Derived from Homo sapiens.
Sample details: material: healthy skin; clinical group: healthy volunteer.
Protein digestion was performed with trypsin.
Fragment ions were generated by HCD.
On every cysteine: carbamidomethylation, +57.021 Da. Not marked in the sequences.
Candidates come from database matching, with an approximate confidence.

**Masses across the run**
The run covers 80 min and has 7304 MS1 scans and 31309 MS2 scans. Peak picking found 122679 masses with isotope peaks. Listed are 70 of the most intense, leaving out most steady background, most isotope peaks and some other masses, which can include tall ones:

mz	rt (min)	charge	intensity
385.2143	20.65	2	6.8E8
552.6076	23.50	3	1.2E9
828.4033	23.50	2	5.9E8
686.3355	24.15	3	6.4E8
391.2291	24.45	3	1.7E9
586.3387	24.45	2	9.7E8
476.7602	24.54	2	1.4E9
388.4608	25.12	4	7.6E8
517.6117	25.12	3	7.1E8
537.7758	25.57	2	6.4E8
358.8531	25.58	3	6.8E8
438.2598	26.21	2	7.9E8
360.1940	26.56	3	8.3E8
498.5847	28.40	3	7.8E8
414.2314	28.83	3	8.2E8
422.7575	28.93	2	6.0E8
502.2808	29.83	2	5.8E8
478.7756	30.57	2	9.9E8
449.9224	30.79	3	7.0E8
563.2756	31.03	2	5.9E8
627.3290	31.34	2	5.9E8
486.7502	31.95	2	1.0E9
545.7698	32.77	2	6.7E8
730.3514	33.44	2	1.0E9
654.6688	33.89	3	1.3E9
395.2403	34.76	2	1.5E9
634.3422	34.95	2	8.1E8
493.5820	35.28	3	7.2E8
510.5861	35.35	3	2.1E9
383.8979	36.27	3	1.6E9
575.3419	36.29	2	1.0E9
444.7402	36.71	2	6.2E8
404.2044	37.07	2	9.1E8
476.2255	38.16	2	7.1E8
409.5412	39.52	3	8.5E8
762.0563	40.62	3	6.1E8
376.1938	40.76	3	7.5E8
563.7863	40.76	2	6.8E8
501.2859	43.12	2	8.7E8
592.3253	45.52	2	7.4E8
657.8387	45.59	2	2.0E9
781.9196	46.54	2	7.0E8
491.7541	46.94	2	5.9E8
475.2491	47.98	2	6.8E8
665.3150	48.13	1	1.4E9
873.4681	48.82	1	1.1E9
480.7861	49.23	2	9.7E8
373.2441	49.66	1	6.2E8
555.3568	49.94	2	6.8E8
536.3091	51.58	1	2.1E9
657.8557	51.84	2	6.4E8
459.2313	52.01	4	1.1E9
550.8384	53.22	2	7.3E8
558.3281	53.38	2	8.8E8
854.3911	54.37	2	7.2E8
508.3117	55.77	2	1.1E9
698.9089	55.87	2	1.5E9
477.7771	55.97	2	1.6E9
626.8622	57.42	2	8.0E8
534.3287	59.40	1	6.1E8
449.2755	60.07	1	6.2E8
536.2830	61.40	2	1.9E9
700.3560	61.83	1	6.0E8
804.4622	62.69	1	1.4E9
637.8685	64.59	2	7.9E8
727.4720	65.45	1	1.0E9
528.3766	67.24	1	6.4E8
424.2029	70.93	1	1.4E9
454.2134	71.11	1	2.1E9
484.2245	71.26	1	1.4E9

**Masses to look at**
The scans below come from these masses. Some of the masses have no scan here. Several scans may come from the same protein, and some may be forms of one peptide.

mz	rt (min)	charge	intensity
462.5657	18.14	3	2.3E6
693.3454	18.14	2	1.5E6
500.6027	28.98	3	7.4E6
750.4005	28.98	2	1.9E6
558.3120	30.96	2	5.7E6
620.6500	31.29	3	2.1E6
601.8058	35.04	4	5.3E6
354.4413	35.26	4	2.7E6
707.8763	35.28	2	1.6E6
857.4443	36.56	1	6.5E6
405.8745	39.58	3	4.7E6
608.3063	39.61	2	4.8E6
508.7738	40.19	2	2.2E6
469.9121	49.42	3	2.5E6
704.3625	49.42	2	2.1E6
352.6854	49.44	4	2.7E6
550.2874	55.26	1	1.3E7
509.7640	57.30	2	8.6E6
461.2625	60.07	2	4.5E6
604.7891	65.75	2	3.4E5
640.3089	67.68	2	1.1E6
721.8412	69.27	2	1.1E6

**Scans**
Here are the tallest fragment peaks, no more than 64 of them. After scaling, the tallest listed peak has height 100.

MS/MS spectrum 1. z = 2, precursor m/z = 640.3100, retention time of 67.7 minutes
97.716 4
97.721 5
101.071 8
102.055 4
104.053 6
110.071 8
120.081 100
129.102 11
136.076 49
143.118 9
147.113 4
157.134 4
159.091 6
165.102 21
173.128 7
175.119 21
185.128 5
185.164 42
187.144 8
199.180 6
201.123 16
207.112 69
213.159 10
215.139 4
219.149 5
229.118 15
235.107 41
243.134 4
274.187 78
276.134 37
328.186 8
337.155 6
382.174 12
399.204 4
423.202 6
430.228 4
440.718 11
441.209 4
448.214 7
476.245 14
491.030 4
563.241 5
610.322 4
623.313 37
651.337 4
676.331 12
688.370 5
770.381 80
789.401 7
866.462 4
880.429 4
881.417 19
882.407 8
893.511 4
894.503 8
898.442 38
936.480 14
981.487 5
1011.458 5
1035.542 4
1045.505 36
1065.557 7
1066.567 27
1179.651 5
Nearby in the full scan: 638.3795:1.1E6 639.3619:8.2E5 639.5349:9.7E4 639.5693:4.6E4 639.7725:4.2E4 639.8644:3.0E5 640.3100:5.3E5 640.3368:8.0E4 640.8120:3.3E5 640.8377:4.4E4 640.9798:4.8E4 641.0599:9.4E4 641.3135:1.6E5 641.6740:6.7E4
Peak identities: 175.119: y1, 274.187: y2, 476.245: y4, 623.313: y5, 770.381: y6, 898.442: y7, 1045.505: y8, 235.107: b2, 382.174: b3, 880.429: y7-H2O, 881.417: y7-NH3, 440.718: y7-H2O++, 441.209: y7-NH3++, 207.112: a2, 276.134: int. FQ, 423.202: int. FQF, 101.071: imm. Q, 120.081: imm. F, 136.076: imm. Y
Putative IDs:
#1 AYFQFFSDVR: 0.99

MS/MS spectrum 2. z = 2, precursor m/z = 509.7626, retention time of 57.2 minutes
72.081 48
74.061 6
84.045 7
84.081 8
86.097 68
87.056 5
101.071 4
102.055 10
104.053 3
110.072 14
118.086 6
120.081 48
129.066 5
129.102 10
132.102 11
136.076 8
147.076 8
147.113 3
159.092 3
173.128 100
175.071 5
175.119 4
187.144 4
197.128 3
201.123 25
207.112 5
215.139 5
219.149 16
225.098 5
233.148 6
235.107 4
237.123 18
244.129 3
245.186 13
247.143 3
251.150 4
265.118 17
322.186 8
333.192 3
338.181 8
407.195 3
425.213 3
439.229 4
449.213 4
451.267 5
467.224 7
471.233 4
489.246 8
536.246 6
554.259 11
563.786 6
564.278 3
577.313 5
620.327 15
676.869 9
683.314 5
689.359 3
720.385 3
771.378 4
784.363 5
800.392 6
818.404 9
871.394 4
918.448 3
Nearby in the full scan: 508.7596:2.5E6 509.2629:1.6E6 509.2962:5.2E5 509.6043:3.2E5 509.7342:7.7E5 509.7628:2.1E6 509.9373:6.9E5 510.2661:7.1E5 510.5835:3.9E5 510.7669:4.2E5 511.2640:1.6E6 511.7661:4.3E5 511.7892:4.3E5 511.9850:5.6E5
Peak identities: 118.086: y1, 489.246: y4, 689.359: y6, 818.404: y7, 201.123: b2, 247.143: y2-H2O, 471.233: y4-H2O, 800.392: y7-H2O, 173.128: a2, 207.112: int. SF-CO, 225.098: int. HS, 235.107: int. SF, 251.150: int. LH, 338.181: int. SLH, 425.213: int. SLHS, 467.224: int. ESLH, 72.081: imm. V, 84.045: imm. E-H2O, 86.097: imm. L/I, 102.055: imm. E, 110.072: imm. H, 120.081: imm. F
Putative IDs:
#1 SLESLHSFV: 0.50

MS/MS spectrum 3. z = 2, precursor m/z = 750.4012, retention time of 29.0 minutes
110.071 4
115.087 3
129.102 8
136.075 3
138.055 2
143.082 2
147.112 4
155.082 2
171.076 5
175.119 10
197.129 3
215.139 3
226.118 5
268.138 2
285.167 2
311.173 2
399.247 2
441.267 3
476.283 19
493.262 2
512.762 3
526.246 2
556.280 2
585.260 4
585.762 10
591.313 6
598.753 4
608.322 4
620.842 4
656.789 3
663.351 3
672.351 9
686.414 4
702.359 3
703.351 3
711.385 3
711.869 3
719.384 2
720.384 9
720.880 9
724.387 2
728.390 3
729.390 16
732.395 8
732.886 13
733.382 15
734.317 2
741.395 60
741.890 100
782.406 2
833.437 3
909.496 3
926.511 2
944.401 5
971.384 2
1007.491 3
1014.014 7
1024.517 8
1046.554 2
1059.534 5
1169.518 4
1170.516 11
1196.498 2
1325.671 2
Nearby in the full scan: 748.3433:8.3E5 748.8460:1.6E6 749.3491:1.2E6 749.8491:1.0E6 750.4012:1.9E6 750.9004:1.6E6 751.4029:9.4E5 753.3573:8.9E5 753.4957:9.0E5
Peak identities: 175.119: y1, 476.283: y4, 591.313: y5, 833.437: y7, 1059.534: y9, 608.322: y10++, 285.167: b2, 441.267: b3, 909.496: b7, 1024.517: b8, 512.762: b8++, 556.280: b9++, 1325.671: b11, 663.351: b11++, 268.138: b2-NH3, 1007.491: b8-NH3, 741.395: prec-H2O++, 741.890: prec-NH3++, 197.129: int. TL-H2O, 215.139: int. TL
Putative IDs:
#1 QRRPELEDSTLR: 0.99

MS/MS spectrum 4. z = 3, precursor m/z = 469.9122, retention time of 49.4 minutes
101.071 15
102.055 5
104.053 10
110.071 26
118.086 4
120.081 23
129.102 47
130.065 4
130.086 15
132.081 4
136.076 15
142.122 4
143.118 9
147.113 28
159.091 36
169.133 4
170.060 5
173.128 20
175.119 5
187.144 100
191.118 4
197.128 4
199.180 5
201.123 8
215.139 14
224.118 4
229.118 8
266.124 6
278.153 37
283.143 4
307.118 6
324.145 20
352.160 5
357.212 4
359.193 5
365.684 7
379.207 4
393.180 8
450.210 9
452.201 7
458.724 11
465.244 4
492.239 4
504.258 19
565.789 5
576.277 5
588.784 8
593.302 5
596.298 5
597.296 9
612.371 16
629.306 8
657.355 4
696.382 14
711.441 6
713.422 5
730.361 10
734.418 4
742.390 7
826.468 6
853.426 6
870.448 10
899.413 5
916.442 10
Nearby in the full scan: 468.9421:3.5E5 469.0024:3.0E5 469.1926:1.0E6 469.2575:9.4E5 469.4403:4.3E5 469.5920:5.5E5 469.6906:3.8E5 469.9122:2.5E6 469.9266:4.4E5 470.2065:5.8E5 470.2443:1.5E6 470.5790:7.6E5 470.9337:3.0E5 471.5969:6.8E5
Peak identities: 147.113: y1, 278.153: y2, 393.180: y3, 629.306: y5, 742.390: y6, 870.448: y7, 504.258: y8++, 597.296: y9++, 215.139: b2, 565.789: b9++, 129.102: y1-H2O, 130.086: y1-NH3, 853.426: y7-NH3, 588.784: y9-NH3++, 197.128: b2-H2O, 187.144: a2, 266.124: int. HQ, 324.145: int. WH, 352.160: int. HVD, 379.207: int. HQL, 452.201: int. WHQ, 465.244: int. LHVD, 101.071: imm. Q, 104.053: imm. M, 110.071: imm. H, 159.091: imm. W
Putative IDs:
#1 TLWHQLHVDMK: 0.99

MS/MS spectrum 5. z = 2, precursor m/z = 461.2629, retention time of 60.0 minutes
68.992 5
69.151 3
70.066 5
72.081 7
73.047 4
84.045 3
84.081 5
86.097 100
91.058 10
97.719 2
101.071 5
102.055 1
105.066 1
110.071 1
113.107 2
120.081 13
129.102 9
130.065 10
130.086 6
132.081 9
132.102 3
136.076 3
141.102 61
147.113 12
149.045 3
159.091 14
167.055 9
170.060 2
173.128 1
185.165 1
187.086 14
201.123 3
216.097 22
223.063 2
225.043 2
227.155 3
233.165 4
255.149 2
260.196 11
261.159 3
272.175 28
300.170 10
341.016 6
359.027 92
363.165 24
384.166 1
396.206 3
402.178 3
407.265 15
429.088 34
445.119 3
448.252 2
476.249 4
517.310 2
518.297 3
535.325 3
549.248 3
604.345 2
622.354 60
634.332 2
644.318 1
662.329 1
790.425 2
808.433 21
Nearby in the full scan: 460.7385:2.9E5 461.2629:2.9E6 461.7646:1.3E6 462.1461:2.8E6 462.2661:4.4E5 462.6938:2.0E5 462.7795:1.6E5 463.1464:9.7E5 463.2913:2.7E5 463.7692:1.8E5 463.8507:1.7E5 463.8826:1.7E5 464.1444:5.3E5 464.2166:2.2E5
Peak identities: 147.113: y1, 260.196: y2, 407.265: y3, 535.325: y4, 622.354: y5, 808.433: y6, 300.170: b2, 662.329: b5, 129.102: y1-H2O, 130.086: y1-NH3, 517.310: y4-H2O, 518.297: y4-NH3, 604.345: y5-H2O, 790.425: y6-H2O, 396.206: y6-NH3++, 644.318: b5-H2O, 272.175: a2, 634.332: a5, 216.097: int. SQ, 233.165: int. FL-CO, 261.159: int. FL, 363.165: int. SQF, 384.166: int. WSQ-H2O, 402.178: int. WSQ, 476.249: int. SQFL, 549.248: int. WSQF, 84.045: imm. Q-NH3, 84.081: imm. K-NH3, 86.097: imm. L/I, 101.071: imm. Q, 120.081: imm. F, 159.091: imm. W
Putative IDs:
#1 LWSQFLK: 0.99

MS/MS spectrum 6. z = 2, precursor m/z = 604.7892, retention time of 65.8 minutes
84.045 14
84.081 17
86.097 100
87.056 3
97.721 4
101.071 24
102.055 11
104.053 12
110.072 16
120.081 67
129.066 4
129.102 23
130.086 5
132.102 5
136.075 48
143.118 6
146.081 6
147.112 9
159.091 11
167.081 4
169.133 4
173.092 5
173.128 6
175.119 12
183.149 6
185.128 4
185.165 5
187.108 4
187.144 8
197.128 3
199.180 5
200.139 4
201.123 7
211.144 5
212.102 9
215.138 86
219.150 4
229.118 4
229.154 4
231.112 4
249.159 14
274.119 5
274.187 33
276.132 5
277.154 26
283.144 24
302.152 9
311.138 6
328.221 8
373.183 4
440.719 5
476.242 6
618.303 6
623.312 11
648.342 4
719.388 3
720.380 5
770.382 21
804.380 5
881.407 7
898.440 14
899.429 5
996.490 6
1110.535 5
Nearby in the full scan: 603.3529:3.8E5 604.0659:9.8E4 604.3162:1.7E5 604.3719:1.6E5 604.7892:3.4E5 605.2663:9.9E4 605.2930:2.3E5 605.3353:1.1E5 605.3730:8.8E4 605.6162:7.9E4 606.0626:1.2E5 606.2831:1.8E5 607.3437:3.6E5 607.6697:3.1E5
Compared with scan 1, this peptide measures about 71.04 Da lighter. The peaks in common include that scan's y1, y2, y4, y5, y6 and y7. Moved by the same mass: scan 1's b3 to 311.138 (b2 here).
Peak identities: 175.119: y1, 274.187: y2, 476.242: y4, 623.312: y5, 770.382: y6, 898.440: y7, 311.138: b2, 881.407: y7-NH3, 440.719: y7-H2O++, 283.144: a2, 84.045: imm. Q-NH3, 101.071: imm. Q, 120.081: imm. F, 136.075: imm. Y
Putative IDs:
#1 YFQFFSDVR: 0.99

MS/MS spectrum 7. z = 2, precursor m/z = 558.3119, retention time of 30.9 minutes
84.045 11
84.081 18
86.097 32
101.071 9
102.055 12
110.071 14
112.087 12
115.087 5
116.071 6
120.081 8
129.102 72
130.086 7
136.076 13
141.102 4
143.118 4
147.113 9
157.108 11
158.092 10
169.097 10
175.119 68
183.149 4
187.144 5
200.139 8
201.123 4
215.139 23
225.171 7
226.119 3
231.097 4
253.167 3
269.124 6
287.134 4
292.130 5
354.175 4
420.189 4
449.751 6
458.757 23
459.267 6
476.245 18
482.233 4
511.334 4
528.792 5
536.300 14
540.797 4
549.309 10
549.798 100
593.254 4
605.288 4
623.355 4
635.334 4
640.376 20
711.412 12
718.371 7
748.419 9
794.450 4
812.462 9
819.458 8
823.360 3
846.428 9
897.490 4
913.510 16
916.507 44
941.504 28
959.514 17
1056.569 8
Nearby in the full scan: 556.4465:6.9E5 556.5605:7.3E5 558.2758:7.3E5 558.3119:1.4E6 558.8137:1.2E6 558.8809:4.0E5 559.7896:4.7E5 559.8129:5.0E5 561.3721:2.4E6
Peak identities: 175.119: y1, 476.245: y4, 605.288: y5, 718.371: y6, 846.428: y7, 959.514: y8, 511.334: b4, 640.376: b5, 711.412: b6, 812.462: b7, 941.504: b8, 157.108: y1-H2O, 158.092: y1-NH3, 287.134: y2-NH3, 253.167: b2-NH3, 623.355: b5-NH3, 794.450: b7-H2O, 913.510: a8, 549.309: prec-H2O++, 549.798: prec-NH3++, 231.097: int. TE, 84.045: imm. E-H2O, 86.097: imm. L/I, 101.071: imm. Q, 102.055: imm. E, 112.087: imm. R-NH3
Putative IDs:
#1 RLQLEATER: 0.99

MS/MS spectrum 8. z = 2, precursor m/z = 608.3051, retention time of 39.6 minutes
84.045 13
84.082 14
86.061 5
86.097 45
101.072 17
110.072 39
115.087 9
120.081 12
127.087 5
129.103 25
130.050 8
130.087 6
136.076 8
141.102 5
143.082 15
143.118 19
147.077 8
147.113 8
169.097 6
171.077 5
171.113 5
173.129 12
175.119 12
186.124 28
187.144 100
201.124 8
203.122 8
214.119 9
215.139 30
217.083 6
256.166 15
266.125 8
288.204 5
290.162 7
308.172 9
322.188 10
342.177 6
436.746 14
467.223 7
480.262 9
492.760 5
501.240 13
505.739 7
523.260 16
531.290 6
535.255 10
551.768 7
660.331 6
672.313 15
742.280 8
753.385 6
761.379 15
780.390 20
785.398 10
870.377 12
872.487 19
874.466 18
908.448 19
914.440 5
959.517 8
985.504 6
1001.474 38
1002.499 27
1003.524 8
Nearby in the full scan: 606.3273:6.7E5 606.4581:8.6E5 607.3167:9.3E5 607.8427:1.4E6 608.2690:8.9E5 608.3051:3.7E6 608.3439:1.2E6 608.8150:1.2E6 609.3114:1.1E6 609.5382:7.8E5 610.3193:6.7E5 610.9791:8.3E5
Peak identities: 175.119: y1, 322.188: y2, 780.390: y6, 908.448: y7, 171.113: b2, 308.172: b3, 523.260: b5, 290.162: b3-H2O, 143.118: a2, 84.045: imm. E-H2O, 86.097: imm. L/I, 101.072: imm. Q, 110.072: imm. H, 120.081: imm. F
Putative IDs:
#1 GLHQSIEEFR: 0.90

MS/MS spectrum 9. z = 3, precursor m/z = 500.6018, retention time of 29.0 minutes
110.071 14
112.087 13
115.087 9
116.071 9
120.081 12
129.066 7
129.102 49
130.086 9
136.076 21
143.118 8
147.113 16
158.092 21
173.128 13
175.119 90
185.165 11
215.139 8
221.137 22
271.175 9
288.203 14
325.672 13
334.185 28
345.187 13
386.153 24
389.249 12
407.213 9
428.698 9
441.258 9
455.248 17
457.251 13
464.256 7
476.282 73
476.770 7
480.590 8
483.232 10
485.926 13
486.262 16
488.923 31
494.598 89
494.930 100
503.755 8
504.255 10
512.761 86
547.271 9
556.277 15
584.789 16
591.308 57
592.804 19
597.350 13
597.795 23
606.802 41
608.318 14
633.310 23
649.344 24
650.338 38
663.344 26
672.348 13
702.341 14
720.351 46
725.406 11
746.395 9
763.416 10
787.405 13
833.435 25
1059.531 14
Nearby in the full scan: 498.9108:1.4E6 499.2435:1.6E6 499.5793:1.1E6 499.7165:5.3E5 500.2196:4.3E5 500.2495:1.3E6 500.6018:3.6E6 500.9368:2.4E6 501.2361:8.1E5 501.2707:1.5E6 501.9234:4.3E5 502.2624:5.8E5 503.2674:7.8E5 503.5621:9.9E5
The same neutral mass as scan 3, at another charge and at about the same time. The peaks in common include scan 3's b9++, b11++, y1, y4, y5, y7, y9 and y10++.
Peak identities: 175.119: y1, 288.203: y2, 389.249: y3, 476.282: y4, 591.308: y5, 720.351: y6, 833.435: y7, 1059.531: y9, 608.318: y10++, 221.137: b3++, 334.185: b5++, 455.248: b7++, 512.761: b8++, 556.277: b9++, 606.802: b10++, 663.344: b11++, 158.092: y1-NH3, 271.175: y2-NH3, 702.341: y6-H2O, 650.338: b5-NH3, 325.672: b5-NH3++, 763.416: b6-NH3, 503.755: b8-H2O++, 547.271: b9-H2O++, 597.795: b10-H2O++, 494.598: prec-H2O+++, 494.930: prec-NH3+++, 215.139: int. TL, 112.087: imm. R-NH3, 504.255: b8-H2O++ isotope
Putative IDs:
#1 QRRPELEDSTLR: 0.99

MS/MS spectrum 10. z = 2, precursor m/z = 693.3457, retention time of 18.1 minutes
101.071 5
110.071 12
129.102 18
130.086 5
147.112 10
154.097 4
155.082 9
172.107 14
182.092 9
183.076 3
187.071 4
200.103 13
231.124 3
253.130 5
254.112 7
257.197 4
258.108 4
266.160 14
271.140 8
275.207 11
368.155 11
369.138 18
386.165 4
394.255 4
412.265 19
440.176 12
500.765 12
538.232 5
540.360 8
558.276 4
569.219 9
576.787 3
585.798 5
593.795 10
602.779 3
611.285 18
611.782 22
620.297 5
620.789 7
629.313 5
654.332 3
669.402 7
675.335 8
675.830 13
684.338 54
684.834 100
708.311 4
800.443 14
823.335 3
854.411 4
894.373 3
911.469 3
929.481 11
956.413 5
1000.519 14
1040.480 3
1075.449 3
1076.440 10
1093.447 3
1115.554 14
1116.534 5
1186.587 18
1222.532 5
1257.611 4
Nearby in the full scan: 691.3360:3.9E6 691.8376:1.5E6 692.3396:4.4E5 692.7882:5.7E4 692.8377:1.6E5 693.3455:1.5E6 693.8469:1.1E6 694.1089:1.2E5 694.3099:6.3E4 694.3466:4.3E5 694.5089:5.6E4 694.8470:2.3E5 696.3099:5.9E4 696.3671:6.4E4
Peak identities: 147.112: y1, 275.207: y2, 412.265: y3, 540.360: y4, 669.402: y5, 800.443: y6, 929.481: y7, 1000.519: y8, 500.765: y8++, 1115.554: y9, 558.276: y9++, 1186.587: y10, 593.795: y10++, 1257.611: y11, 629.313: y11++, 200.103: b2, 271.140: b3, 386.165: b4, 620.297: b11++, 129.102: y1-H2O, 130.086: y1-NH3, 257.197: y2-H2O, 394.255: y3-H2O, 911.469: y7-H2O, 182.092: b2-H2O, 183.076: b2-NH3, 253.130: b3-H2O, 254.112: b3-NH3, 368.155: b4-H2O, 369.138: b4-NH3, 440.176: b5-NH3, 569.219: b6-NH3, 956.413: b9-H2O, 611.285: b11-H2O++, 611.782: b11-NH3++, 101.071: a1, 172.107: a2, 684.338: prec-H2O++, 684.834: prec-NH3++, 187.071: int. AD, 258.108: int. AAD, 266.160: int. KH, 110.071: imm. H
Putative IDs:
#1 QAADAEMEKHKK: 0.99

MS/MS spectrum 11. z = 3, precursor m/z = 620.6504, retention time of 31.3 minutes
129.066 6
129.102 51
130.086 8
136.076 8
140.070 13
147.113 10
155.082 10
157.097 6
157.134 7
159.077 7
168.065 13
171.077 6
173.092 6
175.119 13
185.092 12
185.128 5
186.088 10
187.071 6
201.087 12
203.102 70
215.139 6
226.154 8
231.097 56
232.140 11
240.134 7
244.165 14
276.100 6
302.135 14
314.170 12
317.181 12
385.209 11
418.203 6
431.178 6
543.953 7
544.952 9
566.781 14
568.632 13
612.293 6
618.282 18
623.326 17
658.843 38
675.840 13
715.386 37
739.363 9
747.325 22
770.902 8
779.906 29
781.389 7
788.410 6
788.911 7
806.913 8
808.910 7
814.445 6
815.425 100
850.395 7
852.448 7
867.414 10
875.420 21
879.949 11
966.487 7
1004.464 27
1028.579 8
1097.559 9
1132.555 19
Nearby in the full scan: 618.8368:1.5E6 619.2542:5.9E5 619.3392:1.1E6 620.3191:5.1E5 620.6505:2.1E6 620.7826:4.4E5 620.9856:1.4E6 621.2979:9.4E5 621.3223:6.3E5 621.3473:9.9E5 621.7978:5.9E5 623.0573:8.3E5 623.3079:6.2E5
Peak identities: 175.119: y1, 418.203: y3, 618.282: y5, 747.325: y6, 875.420: y7, 1004.464: y8, 1132.555: y9, 566.781: y9++, 623.326: y10++, 658.843: y11++, 715.386: y12++, 779.906: y13++, 815.425: y14++, 543.953: y14+++, 879.949: y15++, 231.097: b2, 302.135: b3, 431.178: b4, 770.902: y13-H2O++, 806.913: y14-NH3++, 203.102: a2, 157.134: int. IA-CO, 173.092: int. EA-CO, 185.128: int. IA, 201.087: int. EA, 314.170: int. AEI, 385.209: int. AEIA
Putative IDs:
#1 TEAEIALKEKEAENER: 0.99

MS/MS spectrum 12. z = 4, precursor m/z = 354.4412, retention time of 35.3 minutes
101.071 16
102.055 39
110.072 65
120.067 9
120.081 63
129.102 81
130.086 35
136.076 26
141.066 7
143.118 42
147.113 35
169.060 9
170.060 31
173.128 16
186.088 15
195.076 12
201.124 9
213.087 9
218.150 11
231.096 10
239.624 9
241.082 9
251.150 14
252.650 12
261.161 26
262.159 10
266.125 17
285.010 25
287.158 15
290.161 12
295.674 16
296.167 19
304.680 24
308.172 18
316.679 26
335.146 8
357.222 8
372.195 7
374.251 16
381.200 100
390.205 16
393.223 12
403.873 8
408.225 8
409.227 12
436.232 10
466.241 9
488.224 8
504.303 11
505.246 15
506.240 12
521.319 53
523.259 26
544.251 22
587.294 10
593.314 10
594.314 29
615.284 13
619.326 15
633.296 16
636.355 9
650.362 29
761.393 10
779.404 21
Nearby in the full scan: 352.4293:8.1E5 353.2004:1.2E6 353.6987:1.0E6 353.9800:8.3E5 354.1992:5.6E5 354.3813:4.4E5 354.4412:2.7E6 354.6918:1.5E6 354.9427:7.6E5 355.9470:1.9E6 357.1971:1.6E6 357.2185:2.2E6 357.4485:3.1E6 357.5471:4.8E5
Compared with scan 8, the neutral mass is about 199.14 Da heavier. Recurring here: scan 8's b3 and b5. Moved by the same mass: scan 8's y1 to 374.251 (y3 here), y2 to 521.319 (y4 here).
Peak identities: 147.113: y1, 218.150: y2, 374.251: y3, 521.319: y4, 261.161: y4++, 650.362: y5, 779.404: y6, 390.205: y6++, 308.172: b3, 436.232: b4, 523.259: b5, 129.102: y1-H2O, 130.086: y1-NH3, 201.124: y2-NH3, 357.222: y3-NH3, 252.650: y4-NH3++, 316.679: y5-H2O++, 761.393: y6-H2O, 381.200: y6-H2O++, 290.161: b3-H2O, 505.246: b5-H2O, 506.240: b5-NH3, 143.118: a2, 251.150: int. LH, 266.125: int. HQ, 466.241: int. LHQS, 101.071: imm. Q, 102.055: imm. E, 110.072: imm. H, 120.081: imm. F
Putative IDs:
#1 GLHQSIEEFRAK: 0.99

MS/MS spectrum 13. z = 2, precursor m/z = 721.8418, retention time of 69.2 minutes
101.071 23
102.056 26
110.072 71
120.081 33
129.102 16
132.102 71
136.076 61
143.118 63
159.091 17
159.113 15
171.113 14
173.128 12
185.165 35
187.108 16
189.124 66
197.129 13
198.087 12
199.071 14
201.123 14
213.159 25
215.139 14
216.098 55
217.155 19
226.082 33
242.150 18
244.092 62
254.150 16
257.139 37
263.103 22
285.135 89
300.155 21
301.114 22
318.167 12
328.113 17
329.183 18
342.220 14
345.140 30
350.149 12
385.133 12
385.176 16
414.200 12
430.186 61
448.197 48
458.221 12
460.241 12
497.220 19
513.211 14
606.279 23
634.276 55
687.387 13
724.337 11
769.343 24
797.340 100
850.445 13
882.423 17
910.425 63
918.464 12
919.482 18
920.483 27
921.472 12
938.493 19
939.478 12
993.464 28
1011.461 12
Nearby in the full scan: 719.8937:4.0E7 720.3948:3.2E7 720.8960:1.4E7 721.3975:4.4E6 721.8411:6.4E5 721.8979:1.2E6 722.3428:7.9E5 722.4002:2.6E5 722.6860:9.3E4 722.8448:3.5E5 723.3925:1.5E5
Peak identities: 132.102: y1, 189.124: y2, 318.167: y3, 285.135: b2, 448.197: b3, 634.276: b4, 797.340: b5, 910.425: b6, 171.113: y2-H2O, 300.155: y3-H2O, 414.200: y4-H2O, 430.186: b3-H2O, 993.464: b7-H2O, 257.139: a2, 606.279: a4, 769.343: a5, 197.129: int. LT-H2O, 198.087: int. TN-H2O, 215.139: int. LT, 216.098: int. TN, 226.082: int. NE-H2O, 244.092: int. NE, 301.114: int. NEG, 329.183: int. LTN, 345.140: int. TNE, 350.149: int. YW, 458.221: int. LTNE, 497.220: int. FYW, 513.211: int. YWY, 102.056: imm. E, 110.072: imm. H, 120.081: imm. F, 136.076: imm. Y, 159.091: imm. W
Putative IDs:
#1 HFYWYLTNEGI: 0.99

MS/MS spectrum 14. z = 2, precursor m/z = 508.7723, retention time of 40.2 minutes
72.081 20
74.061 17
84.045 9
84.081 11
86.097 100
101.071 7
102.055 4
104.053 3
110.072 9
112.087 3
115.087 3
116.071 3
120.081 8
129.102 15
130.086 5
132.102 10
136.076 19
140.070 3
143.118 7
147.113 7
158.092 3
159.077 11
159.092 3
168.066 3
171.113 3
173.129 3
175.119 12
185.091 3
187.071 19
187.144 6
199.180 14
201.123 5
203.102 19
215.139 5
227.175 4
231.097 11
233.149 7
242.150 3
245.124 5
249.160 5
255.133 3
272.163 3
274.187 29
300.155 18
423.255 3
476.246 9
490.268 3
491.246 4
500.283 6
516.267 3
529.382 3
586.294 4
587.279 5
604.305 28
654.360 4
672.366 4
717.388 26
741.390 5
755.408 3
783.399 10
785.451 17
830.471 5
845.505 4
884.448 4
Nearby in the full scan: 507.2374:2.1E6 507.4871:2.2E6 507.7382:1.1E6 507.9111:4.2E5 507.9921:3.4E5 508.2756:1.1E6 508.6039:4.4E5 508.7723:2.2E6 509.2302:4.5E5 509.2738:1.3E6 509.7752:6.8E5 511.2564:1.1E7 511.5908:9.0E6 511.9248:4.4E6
Peak identities: 175.119: y1, 274.187: y2, 476.246: y4, 604.305: y5, 717.388: y6, 830.471: y7, 187.071: b2, 300.155: b3, 158.092: y1-NH3, 586.294: y5-H2O, 587.279: y5-NH3, 159.077: a2, 272.163: a3, 199.180: int. LL-CO, 227.175: int. LL, 242.150: int. LQ, 72.081: imm. V, 84.045: imm. Q-NH3, 86.097: imm. L/I, 101.071: imm. Q, 112.087: imm. R-NH3
Putative IDs:
#1 DALLQSDVR: 0.99

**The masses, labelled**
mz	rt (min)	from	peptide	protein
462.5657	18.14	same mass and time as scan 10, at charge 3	QAADAEMEKHKK	PLEC
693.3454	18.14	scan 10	QAADAEMEKHKK	PLEC
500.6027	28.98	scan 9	QRRPELEDSTLR	PLEC
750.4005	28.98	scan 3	QRRPELEDSTLR	PLEC
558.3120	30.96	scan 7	RLQLEATER	PLEC
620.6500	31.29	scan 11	TEAEIALKEKEAENER	PLEC
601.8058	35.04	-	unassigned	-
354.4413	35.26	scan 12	GLHQSIEEFRAK	PLEC
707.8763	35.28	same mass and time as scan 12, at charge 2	GLHQSIEEFRAK	PLEC
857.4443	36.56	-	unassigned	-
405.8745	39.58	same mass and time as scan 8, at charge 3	GLHQSIEEFR	PLEC
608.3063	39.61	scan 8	GLHQSIEEFR	PLEC
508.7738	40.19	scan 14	DALLQSDVR	PLEC
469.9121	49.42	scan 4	TLWHQLHVDMK	PLEC
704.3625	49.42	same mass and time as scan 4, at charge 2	TLWHQLHVDMK	PLEC
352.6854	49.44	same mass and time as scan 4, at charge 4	TLWHQLHVDMK	PLEC
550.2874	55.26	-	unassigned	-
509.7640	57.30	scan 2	SLESLHSFV (only a guess)	PLEC, if the peptide is right
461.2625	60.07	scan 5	LWSQFLK	PLEC
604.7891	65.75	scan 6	YFQFFSDVR	PLEC
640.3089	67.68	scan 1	AYFQFFSDVR	PLEC
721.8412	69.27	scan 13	HFYWYLTNEGI	PLEC (or a close relative)

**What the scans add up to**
- Scans 1, 3, 4, 5, 6, 7, 8, 9, 10, 11, 12, 13 and 14: 12 peptides of Plectin (PLEC, Q15149). These scans cover residues 69-79, 454-460, 553-561, 649-660, 697-708, 860-869, 1018-1028, 1595-1603, 1987-2002 and 2298-2309 of its 4684 residues. 1 of the peptides could also come from a close relative. Scan 2 may belong here too.